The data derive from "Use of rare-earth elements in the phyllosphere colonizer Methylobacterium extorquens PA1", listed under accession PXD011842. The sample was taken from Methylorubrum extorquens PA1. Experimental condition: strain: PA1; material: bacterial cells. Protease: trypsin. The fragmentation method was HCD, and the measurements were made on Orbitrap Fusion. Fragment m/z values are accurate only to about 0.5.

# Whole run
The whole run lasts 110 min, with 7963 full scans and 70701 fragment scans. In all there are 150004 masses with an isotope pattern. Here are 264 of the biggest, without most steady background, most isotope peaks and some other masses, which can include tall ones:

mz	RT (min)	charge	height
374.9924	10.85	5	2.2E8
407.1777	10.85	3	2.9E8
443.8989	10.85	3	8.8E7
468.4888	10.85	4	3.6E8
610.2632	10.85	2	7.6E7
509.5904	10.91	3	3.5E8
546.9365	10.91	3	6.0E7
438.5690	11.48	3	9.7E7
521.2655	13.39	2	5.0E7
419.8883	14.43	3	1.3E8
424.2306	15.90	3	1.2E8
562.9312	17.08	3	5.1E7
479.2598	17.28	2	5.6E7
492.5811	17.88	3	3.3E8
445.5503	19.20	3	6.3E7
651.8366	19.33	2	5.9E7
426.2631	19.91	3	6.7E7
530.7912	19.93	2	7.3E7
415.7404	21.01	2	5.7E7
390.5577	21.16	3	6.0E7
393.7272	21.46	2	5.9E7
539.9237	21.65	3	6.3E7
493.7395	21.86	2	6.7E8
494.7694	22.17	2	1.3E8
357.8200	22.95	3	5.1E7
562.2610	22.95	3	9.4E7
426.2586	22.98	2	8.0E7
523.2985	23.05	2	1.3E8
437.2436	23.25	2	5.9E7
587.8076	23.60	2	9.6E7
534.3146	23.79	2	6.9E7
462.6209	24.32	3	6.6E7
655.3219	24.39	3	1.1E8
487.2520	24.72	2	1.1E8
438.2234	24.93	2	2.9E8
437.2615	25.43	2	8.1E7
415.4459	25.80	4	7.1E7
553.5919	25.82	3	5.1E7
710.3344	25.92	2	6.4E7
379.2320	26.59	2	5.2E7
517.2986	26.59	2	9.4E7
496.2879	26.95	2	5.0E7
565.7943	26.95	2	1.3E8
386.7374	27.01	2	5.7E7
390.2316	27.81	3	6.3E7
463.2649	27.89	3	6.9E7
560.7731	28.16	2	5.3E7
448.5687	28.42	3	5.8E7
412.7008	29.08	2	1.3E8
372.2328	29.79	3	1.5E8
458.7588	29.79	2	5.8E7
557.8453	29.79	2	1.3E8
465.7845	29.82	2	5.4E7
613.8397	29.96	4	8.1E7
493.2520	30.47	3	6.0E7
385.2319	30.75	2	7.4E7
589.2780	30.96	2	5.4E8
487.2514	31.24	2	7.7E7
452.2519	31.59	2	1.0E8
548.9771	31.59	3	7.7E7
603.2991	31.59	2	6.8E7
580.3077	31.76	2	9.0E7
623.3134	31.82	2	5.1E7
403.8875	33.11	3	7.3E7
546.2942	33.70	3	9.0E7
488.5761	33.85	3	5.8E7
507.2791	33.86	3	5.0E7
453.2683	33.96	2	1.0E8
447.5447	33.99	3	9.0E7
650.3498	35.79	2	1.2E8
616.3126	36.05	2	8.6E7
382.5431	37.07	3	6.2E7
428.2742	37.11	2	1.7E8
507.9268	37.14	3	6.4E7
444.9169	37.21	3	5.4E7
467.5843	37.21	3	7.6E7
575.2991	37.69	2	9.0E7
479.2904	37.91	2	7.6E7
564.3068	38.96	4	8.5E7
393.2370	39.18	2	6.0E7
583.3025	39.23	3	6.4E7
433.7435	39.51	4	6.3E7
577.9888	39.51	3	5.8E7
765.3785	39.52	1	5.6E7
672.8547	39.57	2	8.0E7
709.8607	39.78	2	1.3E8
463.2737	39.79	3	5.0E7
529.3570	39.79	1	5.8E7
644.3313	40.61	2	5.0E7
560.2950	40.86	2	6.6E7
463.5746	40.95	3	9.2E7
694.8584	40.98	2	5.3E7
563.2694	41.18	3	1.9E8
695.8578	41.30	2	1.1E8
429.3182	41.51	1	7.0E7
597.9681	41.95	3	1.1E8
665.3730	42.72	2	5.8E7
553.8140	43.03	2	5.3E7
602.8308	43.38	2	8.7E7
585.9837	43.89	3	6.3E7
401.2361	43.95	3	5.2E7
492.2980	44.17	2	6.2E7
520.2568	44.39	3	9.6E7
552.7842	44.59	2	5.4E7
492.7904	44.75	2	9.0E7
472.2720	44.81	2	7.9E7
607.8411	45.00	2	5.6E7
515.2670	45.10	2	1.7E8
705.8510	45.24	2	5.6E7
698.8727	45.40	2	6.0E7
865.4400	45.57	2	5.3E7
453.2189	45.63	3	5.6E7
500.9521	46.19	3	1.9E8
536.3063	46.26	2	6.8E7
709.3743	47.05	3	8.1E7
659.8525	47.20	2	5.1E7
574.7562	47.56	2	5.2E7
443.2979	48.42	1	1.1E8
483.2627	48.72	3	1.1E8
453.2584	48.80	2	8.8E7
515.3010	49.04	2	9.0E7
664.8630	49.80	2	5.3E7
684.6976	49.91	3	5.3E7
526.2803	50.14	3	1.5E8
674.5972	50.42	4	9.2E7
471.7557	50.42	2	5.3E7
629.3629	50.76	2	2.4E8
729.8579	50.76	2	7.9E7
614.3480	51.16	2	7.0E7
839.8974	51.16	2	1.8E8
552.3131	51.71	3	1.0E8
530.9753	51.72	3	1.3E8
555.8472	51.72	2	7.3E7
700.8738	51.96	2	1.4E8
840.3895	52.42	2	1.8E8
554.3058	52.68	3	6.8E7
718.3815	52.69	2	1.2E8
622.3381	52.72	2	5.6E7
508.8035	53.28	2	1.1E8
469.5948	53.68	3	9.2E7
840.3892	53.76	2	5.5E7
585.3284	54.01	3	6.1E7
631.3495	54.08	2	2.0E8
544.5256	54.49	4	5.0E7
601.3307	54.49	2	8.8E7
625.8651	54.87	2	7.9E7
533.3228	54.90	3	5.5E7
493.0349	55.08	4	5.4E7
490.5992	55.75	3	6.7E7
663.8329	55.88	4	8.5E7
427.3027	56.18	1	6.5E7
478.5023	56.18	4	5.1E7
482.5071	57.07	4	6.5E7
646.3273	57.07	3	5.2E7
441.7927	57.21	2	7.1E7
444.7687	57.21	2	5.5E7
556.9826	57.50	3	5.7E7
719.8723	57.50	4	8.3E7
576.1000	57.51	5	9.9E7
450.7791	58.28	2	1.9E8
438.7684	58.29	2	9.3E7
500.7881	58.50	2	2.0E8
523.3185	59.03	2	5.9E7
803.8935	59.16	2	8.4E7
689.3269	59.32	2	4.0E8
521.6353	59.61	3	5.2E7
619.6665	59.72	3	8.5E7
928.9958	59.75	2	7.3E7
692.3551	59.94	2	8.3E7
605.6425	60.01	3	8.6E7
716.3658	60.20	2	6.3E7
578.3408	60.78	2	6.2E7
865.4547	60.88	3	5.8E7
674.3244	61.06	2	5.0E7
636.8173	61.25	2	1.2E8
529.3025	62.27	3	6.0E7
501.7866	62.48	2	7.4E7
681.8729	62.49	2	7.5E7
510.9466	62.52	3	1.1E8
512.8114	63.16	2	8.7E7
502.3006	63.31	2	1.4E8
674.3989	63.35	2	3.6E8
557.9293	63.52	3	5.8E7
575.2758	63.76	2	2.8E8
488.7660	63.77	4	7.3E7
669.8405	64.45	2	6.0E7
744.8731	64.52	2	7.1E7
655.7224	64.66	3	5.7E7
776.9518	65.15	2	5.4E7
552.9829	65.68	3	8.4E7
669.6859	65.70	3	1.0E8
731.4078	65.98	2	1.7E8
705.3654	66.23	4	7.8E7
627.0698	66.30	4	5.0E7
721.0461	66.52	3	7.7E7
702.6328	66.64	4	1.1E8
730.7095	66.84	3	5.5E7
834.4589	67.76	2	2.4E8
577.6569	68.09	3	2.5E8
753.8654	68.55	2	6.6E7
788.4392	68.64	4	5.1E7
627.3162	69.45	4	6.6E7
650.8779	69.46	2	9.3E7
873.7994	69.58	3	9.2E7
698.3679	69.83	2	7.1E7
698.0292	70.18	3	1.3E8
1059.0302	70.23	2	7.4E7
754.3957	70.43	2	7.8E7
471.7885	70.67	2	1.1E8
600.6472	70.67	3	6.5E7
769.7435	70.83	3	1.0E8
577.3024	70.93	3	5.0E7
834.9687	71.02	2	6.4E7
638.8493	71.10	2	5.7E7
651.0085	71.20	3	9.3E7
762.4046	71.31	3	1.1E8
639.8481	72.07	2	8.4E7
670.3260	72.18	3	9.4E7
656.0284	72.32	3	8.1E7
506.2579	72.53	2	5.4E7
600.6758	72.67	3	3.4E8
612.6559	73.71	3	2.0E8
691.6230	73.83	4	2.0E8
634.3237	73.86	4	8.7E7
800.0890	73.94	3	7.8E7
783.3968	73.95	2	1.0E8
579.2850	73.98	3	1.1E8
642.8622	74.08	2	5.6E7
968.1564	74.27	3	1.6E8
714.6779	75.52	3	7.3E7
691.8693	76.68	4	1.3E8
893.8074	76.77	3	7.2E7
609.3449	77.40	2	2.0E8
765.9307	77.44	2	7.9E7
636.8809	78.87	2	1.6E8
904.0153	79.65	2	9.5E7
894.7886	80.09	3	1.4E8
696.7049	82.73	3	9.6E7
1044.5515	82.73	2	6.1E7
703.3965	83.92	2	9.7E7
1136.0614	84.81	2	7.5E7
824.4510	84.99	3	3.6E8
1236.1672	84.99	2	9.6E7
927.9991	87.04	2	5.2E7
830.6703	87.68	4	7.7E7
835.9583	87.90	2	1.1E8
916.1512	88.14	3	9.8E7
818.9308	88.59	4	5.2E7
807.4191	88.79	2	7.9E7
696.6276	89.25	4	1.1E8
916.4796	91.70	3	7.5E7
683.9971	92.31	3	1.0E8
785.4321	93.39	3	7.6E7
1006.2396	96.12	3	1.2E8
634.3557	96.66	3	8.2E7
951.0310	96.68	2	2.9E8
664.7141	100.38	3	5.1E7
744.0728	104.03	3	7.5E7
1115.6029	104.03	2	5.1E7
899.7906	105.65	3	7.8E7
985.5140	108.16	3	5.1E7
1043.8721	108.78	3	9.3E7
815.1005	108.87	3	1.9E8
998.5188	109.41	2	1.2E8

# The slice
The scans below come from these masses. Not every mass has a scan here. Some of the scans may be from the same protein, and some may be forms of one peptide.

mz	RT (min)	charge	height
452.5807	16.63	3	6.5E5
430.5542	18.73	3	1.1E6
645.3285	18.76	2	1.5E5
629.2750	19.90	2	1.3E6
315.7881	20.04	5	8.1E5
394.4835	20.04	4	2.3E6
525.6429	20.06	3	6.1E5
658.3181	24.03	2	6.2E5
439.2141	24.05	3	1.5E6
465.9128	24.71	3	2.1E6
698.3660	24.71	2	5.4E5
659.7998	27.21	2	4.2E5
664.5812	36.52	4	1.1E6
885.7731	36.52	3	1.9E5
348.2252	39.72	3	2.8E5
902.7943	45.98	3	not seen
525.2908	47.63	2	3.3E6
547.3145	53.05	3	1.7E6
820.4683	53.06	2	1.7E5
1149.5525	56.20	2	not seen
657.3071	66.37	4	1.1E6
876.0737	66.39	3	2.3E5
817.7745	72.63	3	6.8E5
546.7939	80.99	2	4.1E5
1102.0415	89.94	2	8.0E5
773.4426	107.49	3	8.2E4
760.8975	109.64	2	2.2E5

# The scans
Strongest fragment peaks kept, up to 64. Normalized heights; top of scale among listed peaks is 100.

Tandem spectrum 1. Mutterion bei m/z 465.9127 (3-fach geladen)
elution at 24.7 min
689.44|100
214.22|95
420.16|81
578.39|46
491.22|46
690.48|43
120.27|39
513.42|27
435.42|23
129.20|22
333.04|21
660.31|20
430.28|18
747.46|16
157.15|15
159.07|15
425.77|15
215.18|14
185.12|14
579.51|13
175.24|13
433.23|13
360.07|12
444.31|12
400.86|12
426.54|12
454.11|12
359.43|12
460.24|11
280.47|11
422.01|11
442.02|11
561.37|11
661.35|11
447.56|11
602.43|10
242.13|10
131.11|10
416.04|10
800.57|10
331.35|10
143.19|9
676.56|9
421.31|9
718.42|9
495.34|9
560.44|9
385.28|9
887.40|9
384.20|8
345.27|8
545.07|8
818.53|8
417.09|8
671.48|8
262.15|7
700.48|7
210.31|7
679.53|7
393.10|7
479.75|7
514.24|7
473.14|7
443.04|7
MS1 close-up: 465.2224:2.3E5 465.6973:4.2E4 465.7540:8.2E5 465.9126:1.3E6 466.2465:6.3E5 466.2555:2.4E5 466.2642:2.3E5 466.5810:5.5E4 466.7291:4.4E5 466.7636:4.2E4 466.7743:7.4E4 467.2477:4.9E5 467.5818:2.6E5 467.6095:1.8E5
Suggested sequence: KAIEAFGTSASASR [0.99]
Annotation:
175.24 → y1
262.15 → y2
333.04 → y3
420.16 → y4
491.22 → y5
578.39 → y6
679.53 → y7
513.42 → b5
660.31 → b6
359.43 → b7^2
818.53 → b8
473.14 → y5-18
495.34 → b5-18
400.86 → b8-18^2
444.31 → b9-18^2
479.75 → b10-18^2
602.43 → b13-18^2
157.15 → b3^2 or y1-18
460.24 → prec-18^3
120.27 → imm. F
421.31 → y4 iso1
514.24 → b5 iso1
579.51 → y6 iso1
661.35 → b6 iso1

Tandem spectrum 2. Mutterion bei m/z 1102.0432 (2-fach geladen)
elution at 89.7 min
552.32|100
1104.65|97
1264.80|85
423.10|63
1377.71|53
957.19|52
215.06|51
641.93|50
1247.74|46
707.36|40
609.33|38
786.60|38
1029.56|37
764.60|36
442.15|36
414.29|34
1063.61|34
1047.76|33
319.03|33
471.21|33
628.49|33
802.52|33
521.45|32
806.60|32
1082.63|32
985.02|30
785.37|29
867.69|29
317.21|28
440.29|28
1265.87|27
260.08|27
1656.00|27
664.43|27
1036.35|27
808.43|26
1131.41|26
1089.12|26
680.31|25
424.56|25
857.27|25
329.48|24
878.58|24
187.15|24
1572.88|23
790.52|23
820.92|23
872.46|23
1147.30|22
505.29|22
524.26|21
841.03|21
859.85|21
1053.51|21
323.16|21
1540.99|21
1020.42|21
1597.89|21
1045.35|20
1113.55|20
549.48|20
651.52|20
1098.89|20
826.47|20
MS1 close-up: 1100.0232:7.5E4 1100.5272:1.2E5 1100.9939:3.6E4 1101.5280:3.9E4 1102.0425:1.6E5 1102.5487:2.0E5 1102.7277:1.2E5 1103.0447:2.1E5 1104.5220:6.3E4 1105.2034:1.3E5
Suggested sequence: TLSSC[Carbamidomethyl]GGYIC[Carbamidomethyl]GPSVLVEYLK [0.99]
Annotation:
260.08 → y2
423.10 → y3
552.32 → y4
651.52 → y5
764.60 → y6
1047.76 → y9
1104.65 → y10
1264.80 → y11
1377.71 → y12
1540.99 → y13
1597.89 → y14
215.06 → b2
549.48 → b5
826.47 → b8
790.52 → y14-18^2
808.43 → b8-18
187.15 → a2
1265.87 → y11 iso1

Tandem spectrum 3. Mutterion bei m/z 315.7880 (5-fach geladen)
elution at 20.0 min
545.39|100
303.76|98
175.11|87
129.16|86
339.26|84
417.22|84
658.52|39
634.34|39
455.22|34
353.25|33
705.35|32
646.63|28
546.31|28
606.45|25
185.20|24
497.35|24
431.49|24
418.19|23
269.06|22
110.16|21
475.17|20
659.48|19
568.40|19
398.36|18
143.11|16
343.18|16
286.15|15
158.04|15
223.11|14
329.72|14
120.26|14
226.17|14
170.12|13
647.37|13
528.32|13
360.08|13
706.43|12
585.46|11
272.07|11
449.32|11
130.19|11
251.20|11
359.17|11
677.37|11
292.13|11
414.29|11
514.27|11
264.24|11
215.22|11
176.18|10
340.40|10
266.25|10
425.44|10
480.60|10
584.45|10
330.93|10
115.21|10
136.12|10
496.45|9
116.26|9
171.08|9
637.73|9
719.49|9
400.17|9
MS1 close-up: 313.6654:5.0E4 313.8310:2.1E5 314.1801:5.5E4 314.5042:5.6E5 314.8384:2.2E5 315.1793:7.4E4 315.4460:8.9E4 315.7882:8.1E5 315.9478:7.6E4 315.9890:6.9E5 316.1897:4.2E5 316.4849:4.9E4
Suggested sequence: IVAGERPGHLKLER [0.99]
Annotation:
175.11 → y1
417.22 → y3
545.39 → y4
658.52 → y5
646.63 → y11^2
455.22 → y12^3
353.25 → b7-18^2
185.20 → a2
110.16 → imm. H
418.19 → y3 iso1
546.31 → y4 iso1
659.48 → y5 iso1

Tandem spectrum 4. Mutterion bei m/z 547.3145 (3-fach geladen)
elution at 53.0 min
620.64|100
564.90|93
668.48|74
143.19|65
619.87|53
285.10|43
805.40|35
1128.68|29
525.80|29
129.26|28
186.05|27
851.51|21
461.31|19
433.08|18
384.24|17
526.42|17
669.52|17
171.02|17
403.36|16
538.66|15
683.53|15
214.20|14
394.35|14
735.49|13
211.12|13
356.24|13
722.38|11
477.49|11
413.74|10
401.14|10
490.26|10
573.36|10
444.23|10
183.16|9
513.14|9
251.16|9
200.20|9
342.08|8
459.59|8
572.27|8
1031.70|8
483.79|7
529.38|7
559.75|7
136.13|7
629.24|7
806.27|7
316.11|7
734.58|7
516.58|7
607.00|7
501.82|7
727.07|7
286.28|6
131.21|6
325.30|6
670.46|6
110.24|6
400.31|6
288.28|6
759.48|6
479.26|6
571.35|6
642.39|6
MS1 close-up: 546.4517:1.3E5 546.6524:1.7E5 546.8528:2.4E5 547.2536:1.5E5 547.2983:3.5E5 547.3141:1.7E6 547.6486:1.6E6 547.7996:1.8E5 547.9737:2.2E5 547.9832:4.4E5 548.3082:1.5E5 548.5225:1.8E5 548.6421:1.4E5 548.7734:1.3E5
Suggested sequence: GINVQPIIHPAVPER [0.99]
Annotation:
401.14 → y3
571.35 → y5
668.48 → y6
805.40 → y7
403.36 → y7^2
1031.70 → y9
516.58 → y9^2
1128.68 → y10
564.90 → y10^2
735.49 → y13^2
171.02 → b2
285.10 → b3
384.24 → b4
722.38 → b7
620.64 → b12^2
394.35 → y7-18^2
526.42 → b10-18^2
143.19 → a2
356.24 → a4
669.52 → y6 iso1
806.27 → y7 iso1

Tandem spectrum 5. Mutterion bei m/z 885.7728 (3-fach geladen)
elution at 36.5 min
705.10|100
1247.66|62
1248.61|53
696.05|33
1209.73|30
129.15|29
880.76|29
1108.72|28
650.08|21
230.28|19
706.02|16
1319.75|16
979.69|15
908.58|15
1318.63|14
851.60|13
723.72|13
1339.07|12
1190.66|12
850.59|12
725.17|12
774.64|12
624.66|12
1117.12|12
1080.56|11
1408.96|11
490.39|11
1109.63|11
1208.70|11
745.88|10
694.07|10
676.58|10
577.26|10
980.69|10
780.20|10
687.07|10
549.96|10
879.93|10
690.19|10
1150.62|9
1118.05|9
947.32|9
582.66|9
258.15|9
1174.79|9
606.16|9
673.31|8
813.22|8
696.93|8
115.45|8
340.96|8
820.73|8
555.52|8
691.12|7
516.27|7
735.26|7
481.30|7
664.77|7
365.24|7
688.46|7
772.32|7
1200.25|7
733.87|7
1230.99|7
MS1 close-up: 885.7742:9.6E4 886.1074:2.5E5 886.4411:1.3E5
Suggested sequence: TNARPSPALAETKAPANDSPQDFEK [0.90]
Annotation:
850.59 → y7
1150.62 → y10
1247.66 → y11
624.66 → y11^2
1318.63 → y12
774.64 → y14^2
908.58 → b9
979.69 → b10
490.39 → b10^2
1108.72 → b11
1209.73 → b12
1408.96 → b14
705.10 → b14^2
947.32 → b19^2
1117.12 → b22^2
1190.66 → b23^2
129.15 → y1-18
258.15 → y2-18
696.05 → b14-18^2
780.20 → b16-18^2
879.93 → prec-18^3
980.69 → b10 iso1
1109.63 → b11 iso1
1248.61 → y11 iso1

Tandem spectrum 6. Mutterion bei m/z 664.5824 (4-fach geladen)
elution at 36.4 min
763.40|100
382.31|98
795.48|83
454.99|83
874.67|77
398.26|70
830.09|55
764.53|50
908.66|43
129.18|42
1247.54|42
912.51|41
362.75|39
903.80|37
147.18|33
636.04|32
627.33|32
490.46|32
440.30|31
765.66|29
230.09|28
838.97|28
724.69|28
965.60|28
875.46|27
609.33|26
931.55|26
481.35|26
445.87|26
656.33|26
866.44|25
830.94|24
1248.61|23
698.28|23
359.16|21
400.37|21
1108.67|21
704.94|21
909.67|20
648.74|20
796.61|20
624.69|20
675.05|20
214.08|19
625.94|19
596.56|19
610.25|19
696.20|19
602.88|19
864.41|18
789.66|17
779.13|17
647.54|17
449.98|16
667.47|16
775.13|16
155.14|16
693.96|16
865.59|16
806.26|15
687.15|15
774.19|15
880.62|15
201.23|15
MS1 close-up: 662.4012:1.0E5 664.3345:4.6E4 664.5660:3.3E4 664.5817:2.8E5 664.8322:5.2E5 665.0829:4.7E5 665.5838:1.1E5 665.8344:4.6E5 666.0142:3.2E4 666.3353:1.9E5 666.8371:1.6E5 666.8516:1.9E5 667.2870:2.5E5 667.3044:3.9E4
Same neutral mass as scan 5, in a different charge state and at about the same time. Shared peaks include scan 5's b9, b10^2, b11, b14^2 and y11.
Suggested sequence: TNARPSPALAETKAPANDSPQDFEK [0.90]
Annotation:
147.18 → y1
763.40 → y6
382.31 → y6^2
965.60 → y8
1247.54 → y11
838.97 → y15^2
874.67 → y16^2
627.33 → b6
362.75 → b7^2
795.48 → b8
398.26 → b8^2
908.66 → b9
454.99 → b9^2
490.46 → b10^2
1108.67 → b11
704.94 → b14^2
903.80 → b18^2
602.88 → b18^3
129.18 → y1-18
609.33 → b6-18
596.56 → b12-18^2
764.53 → y6 iso1
796.61 → b8 iso1
909.67 → b9 iso1
1248.61 → y11 iso1

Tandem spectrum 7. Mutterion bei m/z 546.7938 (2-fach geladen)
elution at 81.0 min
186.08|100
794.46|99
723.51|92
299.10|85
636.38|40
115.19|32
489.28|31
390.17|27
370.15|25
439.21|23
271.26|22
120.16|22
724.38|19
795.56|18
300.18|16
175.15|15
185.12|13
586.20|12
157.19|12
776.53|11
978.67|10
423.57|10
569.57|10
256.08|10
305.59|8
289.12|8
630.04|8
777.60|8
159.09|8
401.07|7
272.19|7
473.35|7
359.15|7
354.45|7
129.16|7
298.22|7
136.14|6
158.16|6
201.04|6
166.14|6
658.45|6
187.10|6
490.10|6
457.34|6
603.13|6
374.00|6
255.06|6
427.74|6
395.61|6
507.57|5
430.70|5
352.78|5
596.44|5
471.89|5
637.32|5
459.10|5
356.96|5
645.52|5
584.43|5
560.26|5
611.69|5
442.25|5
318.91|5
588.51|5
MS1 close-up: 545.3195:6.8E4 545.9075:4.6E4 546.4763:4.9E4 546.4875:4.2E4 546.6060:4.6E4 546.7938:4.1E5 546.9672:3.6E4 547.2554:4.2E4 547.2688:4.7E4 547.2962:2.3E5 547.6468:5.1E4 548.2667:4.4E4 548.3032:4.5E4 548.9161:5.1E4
Suggested sequence: [Carbamyl]-AALASFVTNR [0.90]
Annotation:
175.15 → y1
289.12 → y2
390.17 → y3
489.28 → y4
636.38 → y5
318.91 → y5^2
723.51 → y6
794.46 → y7
978.67 → y9
115.19 → b1
186.08 → b2
299.10 → b3
370.15 → b4
457.34 → b5
157.19 → y1-18
439.21 → b5-18
586.20 → b6-18
271.26 → a3 or y2-18
776.53 → y7-18 or a8
120.16 → imm. F
490.10 → y4 iso1
637.32 → y5 iso1
724.38 → y6 iso1
795.56 → y7 iso1

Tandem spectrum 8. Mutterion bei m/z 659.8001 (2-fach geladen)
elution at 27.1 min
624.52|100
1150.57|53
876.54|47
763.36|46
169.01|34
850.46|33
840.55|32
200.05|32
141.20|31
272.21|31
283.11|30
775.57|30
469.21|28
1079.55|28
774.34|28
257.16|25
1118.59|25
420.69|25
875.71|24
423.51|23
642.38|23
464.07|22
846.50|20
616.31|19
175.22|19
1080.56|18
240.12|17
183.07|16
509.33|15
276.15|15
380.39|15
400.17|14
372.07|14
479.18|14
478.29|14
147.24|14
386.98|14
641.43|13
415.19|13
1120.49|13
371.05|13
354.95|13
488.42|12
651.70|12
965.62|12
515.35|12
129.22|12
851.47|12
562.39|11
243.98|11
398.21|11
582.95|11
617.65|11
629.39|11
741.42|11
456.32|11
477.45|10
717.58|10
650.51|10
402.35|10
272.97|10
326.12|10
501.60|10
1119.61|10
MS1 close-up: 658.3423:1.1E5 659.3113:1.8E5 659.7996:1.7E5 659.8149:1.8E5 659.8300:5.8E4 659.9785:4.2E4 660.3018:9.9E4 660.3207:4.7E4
Relative to scan 5, this peptide measures about 1336.71 Da lighter. Shared peaks include scan 5's y7, y10 and y11^2.
Suggested sequence: APANDSPQDFEK [0.99]
Annotation:
147.24 → y1
276.15 → y2
423.51 → y3
763.36 → y6
850.46 → y7
965.62 → y8
1079.55 → y9
1150.57 → y10
624.52 → y11^2
169.01 → b2
240.12 → b3
469.21 → b5
129.22 → y1-18
141.20 → a2
326.12 → a4
851.47 → y7 iso1
1080.56 → y9 iso1

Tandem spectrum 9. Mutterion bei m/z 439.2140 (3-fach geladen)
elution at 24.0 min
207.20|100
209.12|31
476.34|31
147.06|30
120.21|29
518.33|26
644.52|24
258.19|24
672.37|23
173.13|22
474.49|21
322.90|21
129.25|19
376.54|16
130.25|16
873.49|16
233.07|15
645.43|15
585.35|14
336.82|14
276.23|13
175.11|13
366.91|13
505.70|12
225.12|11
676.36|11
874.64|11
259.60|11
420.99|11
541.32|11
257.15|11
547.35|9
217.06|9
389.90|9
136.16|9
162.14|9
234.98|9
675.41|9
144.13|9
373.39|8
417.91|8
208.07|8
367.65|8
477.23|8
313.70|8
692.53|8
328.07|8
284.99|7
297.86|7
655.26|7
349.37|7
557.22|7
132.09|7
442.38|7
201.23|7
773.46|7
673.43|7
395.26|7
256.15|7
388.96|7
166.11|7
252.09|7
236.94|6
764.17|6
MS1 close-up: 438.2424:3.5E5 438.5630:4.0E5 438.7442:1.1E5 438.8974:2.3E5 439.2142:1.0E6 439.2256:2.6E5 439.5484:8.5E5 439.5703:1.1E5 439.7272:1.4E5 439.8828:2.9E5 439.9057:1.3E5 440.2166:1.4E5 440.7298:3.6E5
Suggested sequence: SFAHNDPASLEK [0.99]
Annotation:
147.06 → y1
276.23 → y2
476.34 → y4
547.35 → y5
644.52 → y6
322.90 → y6^2
873.49 → y8
505.70 → y9^2
541.32 → y10^2
557.22 → b5
672.37 → b6
336.82 → b6^2
420.99 → b8^2
585.35 → b11^2
258.19 → y2-18
313.70 → y6-18^2
655.26 → b6-17
207.20 → a2
120.21 → imm. F
477.23 → y4 iso1
673.43 → b6 iso1
874.64 → y8 iso1

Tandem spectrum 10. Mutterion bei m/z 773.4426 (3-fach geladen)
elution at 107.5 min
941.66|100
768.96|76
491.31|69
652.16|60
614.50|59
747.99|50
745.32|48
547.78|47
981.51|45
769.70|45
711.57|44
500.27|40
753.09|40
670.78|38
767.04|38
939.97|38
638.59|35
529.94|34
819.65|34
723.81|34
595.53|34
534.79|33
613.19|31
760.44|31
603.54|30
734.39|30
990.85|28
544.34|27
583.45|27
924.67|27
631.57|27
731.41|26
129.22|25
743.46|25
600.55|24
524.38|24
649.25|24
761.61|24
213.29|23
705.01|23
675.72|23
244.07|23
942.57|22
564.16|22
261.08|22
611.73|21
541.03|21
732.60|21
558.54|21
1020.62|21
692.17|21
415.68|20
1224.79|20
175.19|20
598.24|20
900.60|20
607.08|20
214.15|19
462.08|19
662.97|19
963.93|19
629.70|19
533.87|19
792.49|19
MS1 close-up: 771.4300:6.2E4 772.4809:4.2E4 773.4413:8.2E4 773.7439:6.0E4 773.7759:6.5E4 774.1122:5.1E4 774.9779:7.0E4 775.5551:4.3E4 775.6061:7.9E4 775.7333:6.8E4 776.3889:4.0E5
Suggested sequence: unassigned

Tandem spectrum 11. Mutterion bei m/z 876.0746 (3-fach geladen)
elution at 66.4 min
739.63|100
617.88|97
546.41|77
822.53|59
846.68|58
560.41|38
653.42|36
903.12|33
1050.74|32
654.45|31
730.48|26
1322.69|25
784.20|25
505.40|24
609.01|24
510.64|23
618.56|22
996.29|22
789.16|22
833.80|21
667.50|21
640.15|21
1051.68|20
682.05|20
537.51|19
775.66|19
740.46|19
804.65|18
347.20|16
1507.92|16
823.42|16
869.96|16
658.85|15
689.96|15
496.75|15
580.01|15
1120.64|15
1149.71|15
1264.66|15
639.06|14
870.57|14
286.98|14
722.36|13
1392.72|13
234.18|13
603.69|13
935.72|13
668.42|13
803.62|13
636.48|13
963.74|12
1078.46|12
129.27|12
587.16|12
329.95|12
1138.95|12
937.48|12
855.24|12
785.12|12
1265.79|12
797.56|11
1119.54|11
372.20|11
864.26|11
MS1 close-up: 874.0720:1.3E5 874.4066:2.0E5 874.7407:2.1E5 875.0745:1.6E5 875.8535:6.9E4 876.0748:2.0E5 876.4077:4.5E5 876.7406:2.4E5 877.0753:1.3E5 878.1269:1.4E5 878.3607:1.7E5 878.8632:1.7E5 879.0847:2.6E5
Suggested sequence: TGAGLHEHC[Carbamidomethyl]GVDAGDVDIWMGTLSK [0.99]
Annotation:
234.18 → y2
347.20 → y3
505.40 → y5
636.48 → y6
822.53 → y7
935.72 → y8
1050.74 → y9
1149.71 → y10
1264.66 → y11
1392.72 → y13
1507.92 → y14
537.51 → b6
803.62 → b8
963.74 → b9
1119.54 → b11
560.41 → b11^2
617.88 → b12^2
653.42 → b13^2
682.05 → b14^2
739.63 → b15^2
789.16 → b16^2
846.68 → b17^2
903.12 → b18^2
996.29 → b19^2
129.27 → y1-18
609.01 → b12-18^2
730.48 → b15-18^2
823.42 → y7 iso1
1051.68 → y9 iso1
1265.79 → y11 iso1

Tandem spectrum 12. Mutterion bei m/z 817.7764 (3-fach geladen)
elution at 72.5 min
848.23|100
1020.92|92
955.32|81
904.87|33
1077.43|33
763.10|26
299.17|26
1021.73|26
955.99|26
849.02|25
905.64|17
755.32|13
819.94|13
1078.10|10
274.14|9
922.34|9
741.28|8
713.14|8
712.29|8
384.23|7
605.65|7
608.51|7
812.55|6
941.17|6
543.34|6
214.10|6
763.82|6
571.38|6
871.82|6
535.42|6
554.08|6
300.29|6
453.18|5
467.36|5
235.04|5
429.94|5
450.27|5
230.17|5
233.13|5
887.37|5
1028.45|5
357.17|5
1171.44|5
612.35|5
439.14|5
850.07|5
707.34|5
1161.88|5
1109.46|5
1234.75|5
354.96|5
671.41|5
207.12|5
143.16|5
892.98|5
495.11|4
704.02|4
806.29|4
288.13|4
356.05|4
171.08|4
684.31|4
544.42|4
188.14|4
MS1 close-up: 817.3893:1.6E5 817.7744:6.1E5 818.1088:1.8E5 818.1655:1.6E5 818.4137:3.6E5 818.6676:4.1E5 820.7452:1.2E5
Suggested sequence: LGQIMTLGITPTRPATEYGYIR [0.95]
Annotation:
288.13 → y2
671.41 → y5
535.42 → y9^2
763.10 → y13^2
848.23 → y15^2
904.87 → y16^2
955.32 → y17^2
1020.92 → y18^2
1077.43 → y19^2
171.08 → b2
299.17 → b3
543.34 → b5
1028.45 → b10
755.32 → y20-18^3
143.16 → a2

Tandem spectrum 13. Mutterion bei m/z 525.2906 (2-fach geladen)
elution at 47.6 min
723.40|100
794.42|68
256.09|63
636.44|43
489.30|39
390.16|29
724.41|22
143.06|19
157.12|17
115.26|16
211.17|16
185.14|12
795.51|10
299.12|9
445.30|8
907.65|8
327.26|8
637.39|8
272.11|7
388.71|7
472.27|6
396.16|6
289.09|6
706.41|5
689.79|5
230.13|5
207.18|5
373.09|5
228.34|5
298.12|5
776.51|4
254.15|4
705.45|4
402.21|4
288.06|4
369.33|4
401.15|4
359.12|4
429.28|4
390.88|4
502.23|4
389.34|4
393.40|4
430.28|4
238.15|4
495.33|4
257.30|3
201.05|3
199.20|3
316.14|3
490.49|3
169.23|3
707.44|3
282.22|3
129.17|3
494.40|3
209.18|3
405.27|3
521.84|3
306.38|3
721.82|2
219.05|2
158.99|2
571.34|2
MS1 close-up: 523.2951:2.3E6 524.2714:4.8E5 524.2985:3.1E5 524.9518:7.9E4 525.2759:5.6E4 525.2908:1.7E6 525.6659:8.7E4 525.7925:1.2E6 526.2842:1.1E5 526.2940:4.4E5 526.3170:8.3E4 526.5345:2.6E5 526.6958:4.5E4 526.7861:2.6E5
Against scan 7, the neutral mass is about 43.01 Da lighter. Recurring here: scan 7's y2, y3, y4, y5, y6 and y7. Moved by the same mass: that scan's b2 to 143.06, b3 to 256.09, b4 to 327.26.
Suggested sequence: AALASFVTNR [0.99]
Annotation:
289.09 → y2
390.16 → y3
489.30 → y4
636.44 → y5
723.40 → y6
794.42 → y7
907.65 → y8
143.06 → b2
256.09 → b3
327.26 → b4
157.12 → y1-18
272.11 → y2-17
472.27 → y4-17
705.45 → y6-18
706.41 → y6-17
776.51 → y7-18
445.30 → y8-18^2
238.15 → b3-18
396.16 → b5-18
115.26 → a2
299.12 → a4
490.49 → y4 iso1
637.39 → y5 iso1
707.44 → y6-17 iso1
724.41 → y6 iso1
795.51 → y7 iso1

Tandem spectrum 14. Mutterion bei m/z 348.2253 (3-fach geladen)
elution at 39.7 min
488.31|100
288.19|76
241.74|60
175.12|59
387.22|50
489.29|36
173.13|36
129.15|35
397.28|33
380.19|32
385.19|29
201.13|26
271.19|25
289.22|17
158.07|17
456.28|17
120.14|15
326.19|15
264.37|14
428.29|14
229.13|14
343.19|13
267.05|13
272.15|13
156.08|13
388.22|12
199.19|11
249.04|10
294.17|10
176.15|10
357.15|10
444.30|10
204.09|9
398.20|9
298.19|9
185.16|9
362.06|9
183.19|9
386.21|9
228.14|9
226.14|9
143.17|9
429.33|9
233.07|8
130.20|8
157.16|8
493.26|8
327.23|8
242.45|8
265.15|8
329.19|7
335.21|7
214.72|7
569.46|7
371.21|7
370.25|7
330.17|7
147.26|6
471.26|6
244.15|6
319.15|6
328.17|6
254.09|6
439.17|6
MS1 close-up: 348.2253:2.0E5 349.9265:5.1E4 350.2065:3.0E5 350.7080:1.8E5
Suggested sequence: VKDLVTVLR [0.95]
Annotation:
175.12 → y1
288.19 → y2
387.22 → y3
488.31 → y4
294.17 → y5^2
228.14 → b2
343.19 → b3
456.28 → b4
158.07 → y1-17
271.19 → y2-17
370.25 → y3-17
471.26 → y4-17
326.19 → b3-17
388.22 → y3 iso1
489.29 → y4 iso1

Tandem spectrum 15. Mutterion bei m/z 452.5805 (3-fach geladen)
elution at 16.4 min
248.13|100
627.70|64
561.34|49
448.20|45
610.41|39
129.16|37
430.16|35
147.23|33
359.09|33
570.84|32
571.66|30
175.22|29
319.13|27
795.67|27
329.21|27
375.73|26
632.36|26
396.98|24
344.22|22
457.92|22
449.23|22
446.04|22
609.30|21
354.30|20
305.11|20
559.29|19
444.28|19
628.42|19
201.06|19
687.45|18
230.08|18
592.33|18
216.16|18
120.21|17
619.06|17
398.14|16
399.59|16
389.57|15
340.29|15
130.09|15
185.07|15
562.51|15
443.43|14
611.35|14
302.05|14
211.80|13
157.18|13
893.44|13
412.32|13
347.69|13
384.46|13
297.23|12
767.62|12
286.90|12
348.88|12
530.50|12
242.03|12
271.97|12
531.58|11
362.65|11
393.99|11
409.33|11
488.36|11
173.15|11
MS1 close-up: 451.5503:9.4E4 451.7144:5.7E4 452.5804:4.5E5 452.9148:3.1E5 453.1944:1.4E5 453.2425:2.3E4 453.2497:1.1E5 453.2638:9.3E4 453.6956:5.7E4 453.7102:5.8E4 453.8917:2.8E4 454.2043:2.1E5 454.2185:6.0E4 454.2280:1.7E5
Suggested sequence: TNARPSPALAETK [0.99]
Annotation:
147.23 → y1
248.13 → y2
448.20 → y4
561.34 → y5
632.36 → y6
570.84 → y11^2
627.70 → y12^2
216.16 → b2
443.43 → b4
362.65 → b7^2
129.16 → y1-18
562.51 → y5 iso1

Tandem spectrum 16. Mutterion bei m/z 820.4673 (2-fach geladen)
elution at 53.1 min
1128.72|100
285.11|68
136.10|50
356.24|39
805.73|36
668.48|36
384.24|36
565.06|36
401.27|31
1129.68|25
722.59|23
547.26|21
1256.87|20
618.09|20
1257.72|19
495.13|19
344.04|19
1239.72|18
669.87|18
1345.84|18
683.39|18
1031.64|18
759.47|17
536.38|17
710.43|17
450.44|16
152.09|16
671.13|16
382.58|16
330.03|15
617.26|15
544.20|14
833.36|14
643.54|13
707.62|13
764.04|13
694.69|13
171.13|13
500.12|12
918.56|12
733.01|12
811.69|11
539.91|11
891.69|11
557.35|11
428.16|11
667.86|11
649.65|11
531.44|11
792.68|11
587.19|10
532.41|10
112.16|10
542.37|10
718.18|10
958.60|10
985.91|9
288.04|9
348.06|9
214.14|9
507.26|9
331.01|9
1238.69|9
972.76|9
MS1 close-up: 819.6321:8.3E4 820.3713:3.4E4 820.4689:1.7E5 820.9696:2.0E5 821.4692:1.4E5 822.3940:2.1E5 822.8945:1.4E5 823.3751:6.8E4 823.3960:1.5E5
The same neutral mass as scan 4, in a different charge state and at about the same time. The peaks in common include that scan's b4, b7, y3, y6, y7, y9, y10 and y10^2.
Suggested sequence: GINVQPIIHPAVPER [0.99]
Annotation:
401.27 → y3
500.12 → y4
668.48 → y6
805.73 → y7
918.56 → y8
1031.64 → y9
1128.72 → y10
565.06 → y10^2
1256.87 → y11
171.13 → b2
285.11 → b3
384.24 → b4
722.59 → b7
972.76 → b9
1239.72 → b12
1238.69 → y11-18
356.24 → a4
811.69 → prec-18^2
1129.68 → y10 iso1
1257.72 → y11 iso1

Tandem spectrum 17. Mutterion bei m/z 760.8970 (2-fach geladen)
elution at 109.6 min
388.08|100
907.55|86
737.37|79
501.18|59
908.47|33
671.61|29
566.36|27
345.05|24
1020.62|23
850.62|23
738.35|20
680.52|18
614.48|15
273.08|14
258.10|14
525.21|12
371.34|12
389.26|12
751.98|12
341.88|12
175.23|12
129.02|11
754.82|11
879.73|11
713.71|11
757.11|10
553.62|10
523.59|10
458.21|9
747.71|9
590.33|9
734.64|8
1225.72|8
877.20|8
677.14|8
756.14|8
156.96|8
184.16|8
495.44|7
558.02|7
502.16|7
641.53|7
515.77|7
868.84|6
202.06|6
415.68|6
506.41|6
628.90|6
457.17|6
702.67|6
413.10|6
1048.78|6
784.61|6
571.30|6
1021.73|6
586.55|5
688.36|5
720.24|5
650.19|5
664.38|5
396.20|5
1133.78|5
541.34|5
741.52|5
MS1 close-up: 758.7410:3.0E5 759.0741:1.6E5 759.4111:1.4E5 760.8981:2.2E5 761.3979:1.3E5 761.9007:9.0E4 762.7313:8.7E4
Suggested sequence: [Carbamyl]-SAADLIGLGNPFFR [0.90]
Annotation:
175.23 → y1
566.36 → y4
680.52 → y5
737.37 → y6
850.62 → y7
907.55 → y8
1020.62 → y9
1133.78 → y10
202.06 → b2
273.08 → b3
388.08 → b4
501.18 → b5
614.48 → b6
671.61 → b7
784.61 → b8
184.16 → b2-18
586.55 → a6
751.98 → prec-18^2
389.26 → b4 iso1
502.16 → b5 iso1
738.35 → y6 iso1
908.47 → y8 iso1
1021.73 → y9 iso1

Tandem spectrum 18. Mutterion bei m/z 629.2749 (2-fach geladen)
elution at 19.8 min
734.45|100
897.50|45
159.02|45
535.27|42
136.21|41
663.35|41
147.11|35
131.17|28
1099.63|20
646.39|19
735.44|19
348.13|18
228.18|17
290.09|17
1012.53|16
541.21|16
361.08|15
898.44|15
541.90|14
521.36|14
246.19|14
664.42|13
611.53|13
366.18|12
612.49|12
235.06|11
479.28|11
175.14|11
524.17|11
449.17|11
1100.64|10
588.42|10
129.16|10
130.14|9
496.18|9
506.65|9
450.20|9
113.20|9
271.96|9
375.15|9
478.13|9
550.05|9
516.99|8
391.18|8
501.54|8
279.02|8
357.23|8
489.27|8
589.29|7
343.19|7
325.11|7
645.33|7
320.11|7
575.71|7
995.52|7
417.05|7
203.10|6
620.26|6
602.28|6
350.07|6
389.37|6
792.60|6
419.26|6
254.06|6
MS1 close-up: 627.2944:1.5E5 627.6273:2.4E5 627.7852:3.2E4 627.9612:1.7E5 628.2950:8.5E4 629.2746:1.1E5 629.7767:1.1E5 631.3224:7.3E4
Suggested sequence: ASSDYAQC[Carbamidomethyl]EVK [0.99]
Annotation:
147.11 → y1
375.15 → y3
535.27 → y4
663.35 → y5
734.45 → y6
897.50 → y7
449.17 → y7^2
1012.53 → y8
1099.63 → y9
159.02 → b2
361.08 → b4
524.17 → b5
129.16 → y1-18
357.23 → y3-18
645.33 → y5-18
646.39 → y5-17
343.19 → b4-18
131.17 → a2
228.18 → b3-18 or y2-18
246.19 → b3 or y2
620.26 → prec-18^2
136.21 → imm. Y
664.42 → y5 iso1
735.44 → y6 iso1
898.44 → y7 iso1
1100.64 → y9 iso1

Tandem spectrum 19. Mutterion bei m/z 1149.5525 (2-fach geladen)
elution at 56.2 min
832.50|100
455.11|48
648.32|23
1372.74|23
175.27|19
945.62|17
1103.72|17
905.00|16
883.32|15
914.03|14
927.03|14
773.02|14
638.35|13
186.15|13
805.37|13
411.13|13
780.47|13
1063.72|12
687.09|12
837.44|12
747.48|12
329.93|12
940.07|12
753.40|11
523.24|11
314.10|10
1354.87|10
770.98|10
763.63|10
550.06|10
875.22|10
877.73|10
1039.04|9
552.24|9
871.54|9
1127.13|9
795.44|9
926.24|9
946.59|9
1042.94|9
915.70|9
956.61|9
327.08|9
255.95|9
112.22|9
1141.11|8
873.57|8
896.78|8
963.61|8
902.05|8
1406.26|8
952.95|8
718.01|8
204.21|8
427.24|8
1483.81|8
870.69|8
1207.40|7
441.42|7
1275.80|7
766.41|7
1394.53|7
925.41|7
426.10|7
Suggested sequence: no confident match

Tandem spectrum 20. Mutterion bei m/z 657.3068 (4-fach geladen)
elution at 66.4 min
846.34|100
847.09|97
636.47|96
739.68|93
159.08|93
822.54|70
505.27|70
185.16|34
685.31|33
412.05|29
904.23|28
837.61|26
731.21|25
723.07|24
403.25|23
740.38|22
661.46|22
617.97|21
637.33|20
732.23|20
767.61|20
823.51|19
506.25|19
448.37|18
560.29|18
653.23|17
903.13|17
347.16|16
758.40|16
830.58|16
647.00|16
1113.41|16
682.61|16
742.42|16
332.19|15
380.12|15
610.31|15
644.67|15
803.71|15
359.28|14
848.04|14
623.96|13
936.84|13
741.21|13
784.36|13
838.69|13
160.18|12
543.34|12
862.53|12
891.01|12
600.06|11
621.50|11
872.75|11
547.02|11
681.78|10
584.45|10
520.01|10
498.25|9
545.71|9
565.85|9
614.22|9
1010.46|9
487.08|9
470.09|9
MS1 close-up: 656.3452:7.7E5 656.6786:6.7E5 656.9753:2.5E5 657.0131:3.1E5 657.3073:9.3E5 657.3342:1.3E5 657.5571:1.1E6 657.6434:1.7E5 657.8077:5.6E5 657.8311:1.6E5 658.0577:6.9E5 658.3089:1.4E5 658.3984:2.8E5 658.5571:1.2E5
The same neutral mass as scan 11, in a different charge state and at about the same time. Recurring here: that scan's b14^2, b15^2, b17^2, b18^2, y3, y5, y6 and y7.
Suggested sequence: TGAGLHEHC[Carbamidomethyl]GVDAGDVDIWMGTLSK [0.99]
Annotation:
347.16 → y3
448.37 → y4
505.27 → y5
636.47 → y6
822.54 → y7
661.46 → y12^2
560.29 → b11^2
617.97 → b12^2
681.78 → b14^2
739.68 → b15^2
846.34 → b17^2
903.13 → b18^2
837.61 → b17-18^2
506.25 → y5 iso1
637.33 → y6 iso1
823.51 → y7 iso1

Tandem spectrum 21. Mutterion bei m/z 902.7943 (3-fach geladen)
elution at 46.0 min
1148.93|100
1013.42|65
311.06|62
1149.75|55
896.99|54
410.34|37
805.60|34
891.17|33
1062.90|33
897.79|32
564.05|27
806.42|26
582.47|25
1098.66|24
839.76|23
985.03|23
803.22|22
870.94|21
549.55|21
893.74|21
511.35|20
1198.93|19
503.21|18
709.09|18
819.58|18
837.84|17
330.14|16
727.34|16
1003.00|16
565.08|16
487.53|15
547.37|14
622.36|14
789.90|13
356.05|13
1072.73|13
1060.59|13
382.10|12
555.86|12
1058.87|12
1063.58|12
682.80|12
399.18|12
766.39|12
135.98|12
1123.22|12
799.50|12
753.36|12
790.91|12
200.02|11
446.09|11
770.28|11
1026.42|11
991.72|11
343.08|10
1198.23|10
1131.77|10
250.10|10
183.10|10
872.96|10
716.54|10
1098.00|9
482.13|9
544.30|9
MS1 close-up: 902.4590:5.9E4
Suggested sequence: unassigned

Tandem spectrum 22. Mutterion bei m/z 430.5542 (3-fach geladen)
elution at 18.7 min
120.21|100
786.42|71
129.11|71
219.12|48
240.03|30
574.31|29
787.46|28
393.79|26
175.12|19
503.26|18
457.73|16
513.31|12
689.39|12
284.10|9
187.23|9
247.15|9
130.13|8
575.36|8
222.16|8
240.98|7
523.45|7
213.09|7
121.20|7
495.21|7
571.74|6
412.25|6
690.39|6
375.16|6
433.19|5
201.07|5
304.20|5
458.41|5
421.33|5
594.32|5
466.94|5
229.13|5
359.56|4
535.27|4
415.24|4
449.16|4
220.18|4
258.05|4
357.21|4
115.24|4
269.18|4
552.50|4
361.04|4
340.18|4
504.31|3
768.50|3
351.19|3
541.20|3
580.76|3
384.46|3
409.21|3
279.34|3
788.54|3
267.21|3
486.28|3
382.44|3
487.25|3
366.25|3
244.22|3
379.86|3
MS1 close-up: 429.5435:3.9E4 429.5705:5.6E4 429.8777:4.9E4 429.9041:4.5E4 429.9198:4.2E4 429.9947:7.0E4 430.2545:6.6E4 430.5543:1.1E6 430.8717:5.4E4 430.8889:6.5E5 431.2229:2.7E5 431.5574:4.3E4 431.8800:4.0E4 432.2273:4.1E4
Suggested sequence: FVEKPDAAGAER [0.99]
Annotation:
175.12 → y1
304.20 → y2
375.16 → y3
503.26 → y5
574.31 → y6
689.39 → y7
786.42 → y8
393.79 → y8^2
457.73 → y9^2
247.15 → b2
357.21 → y3-18
415.24 → y4-17
513.31 → y10-18^2
229.13 → b2-18
219.12 → a2
120.21 → imm. F
575.36 → y6 iso1
690.39 → y7 iso1

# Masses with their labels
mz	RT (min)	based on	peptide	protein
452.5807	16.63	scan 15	TNARPSPALAETK	rkpG
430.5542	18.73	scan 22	FVEKPDAAGAER	mannose-1-phosphate guanylyltransferase (A0AAX3WH70)
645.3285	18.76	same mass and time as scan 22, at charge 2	FVEKPDAAGAER	mannose-1-phosphate guanylyltransferase (A0AAX3WH70)
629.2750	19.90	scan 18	ASSDYAQC[Carbamidomethyl]EVK	Uncharacterized protein (A0A2N9AIS0)
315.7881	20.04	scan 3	IVAGERPGHLKLER	rkpG
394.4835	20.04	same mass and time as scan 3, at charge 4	IVAGERPGHLKLER	rkpG
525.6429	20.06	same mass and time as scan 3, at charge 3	IVAGERPGHLKLER	rkpG
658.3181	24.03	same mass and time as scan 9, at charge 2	SFAHNDPASLEK	rkpG
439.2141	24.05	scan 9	SFAHNDPASLEK	rkpG
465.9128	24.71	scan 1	KAIEAFGTSASASR	rkpG
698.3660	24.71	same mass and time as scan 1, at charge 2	KAIEAFGTSASASR	rkpG
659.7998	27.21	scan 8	APANDSPQDFEK	rkpG
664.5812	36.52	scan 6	TNARPSPALAETKAPANDSPQDFEK	rkpG
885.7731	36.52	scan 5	TNARPSPALAETKAPANDSPQDFEK	rkpG
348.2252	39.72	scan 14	VKDLVTVLR	mannose-1-phosphate guanylyltransferase (A0AAX3WH70)
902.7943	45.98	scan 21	unassigned	-
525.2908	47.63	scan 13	AALASFVTNR	rkpG
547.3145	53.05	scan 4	GINVQPIIHPAVPER	rkpG
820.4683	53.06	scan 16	GINVQPIIHPAVPER	rkpG
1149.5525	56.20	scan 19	unassigned	-
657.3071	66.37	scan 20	TGAGLHEHC[Carbamidomethyl]GVDAGDVDIWMGTLSK	rkpG
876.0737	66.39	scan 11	TGAGLHEHC[Carbamidomethyl]GVDAGDVDIWMGTLSK	rkpG
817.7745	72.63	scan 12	LGQIMTLGITPTRPATEYGYIR	mannose-1-phosphate guanylyltransferase (A0AAX3WH70)
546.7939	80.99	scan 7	[Carbamyl]-AALASFVTNR	rkpG
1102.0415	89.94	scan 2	TLSSC[Carbamidomethyl]GGYIC[Carbamidomethyl]GPSVLVEYLK	rkpG
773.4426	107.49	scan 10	unassigned	-
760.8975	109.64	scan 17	[Carbamyl]-SAADLIGLGNPFFR	rkpG

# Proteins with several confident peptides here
- Scans 1, 2, 3, 4, 5, 6, 7, 8, 9, 11, 13, 15, 16, 17 and 20: 11 peptides of 8-amino-7-oxononanoate synthase (rkpG, A0A1S1P5A9, Methylorubrum extorquens). These scans cover residues 12-21, 25-49, 61-74, 114-141, 199-210, 267-311 and 396-410 of its 457 residues.
- Scans 12, 14 and 22: 3 peptides of mannose-1-phosphate guanylyltransferase (KEC54_27325, A0AAX3WH70, Methylorubrum extorquens). These scans cover residues 143-164, 181-192 and 348-356 of its 477 residues.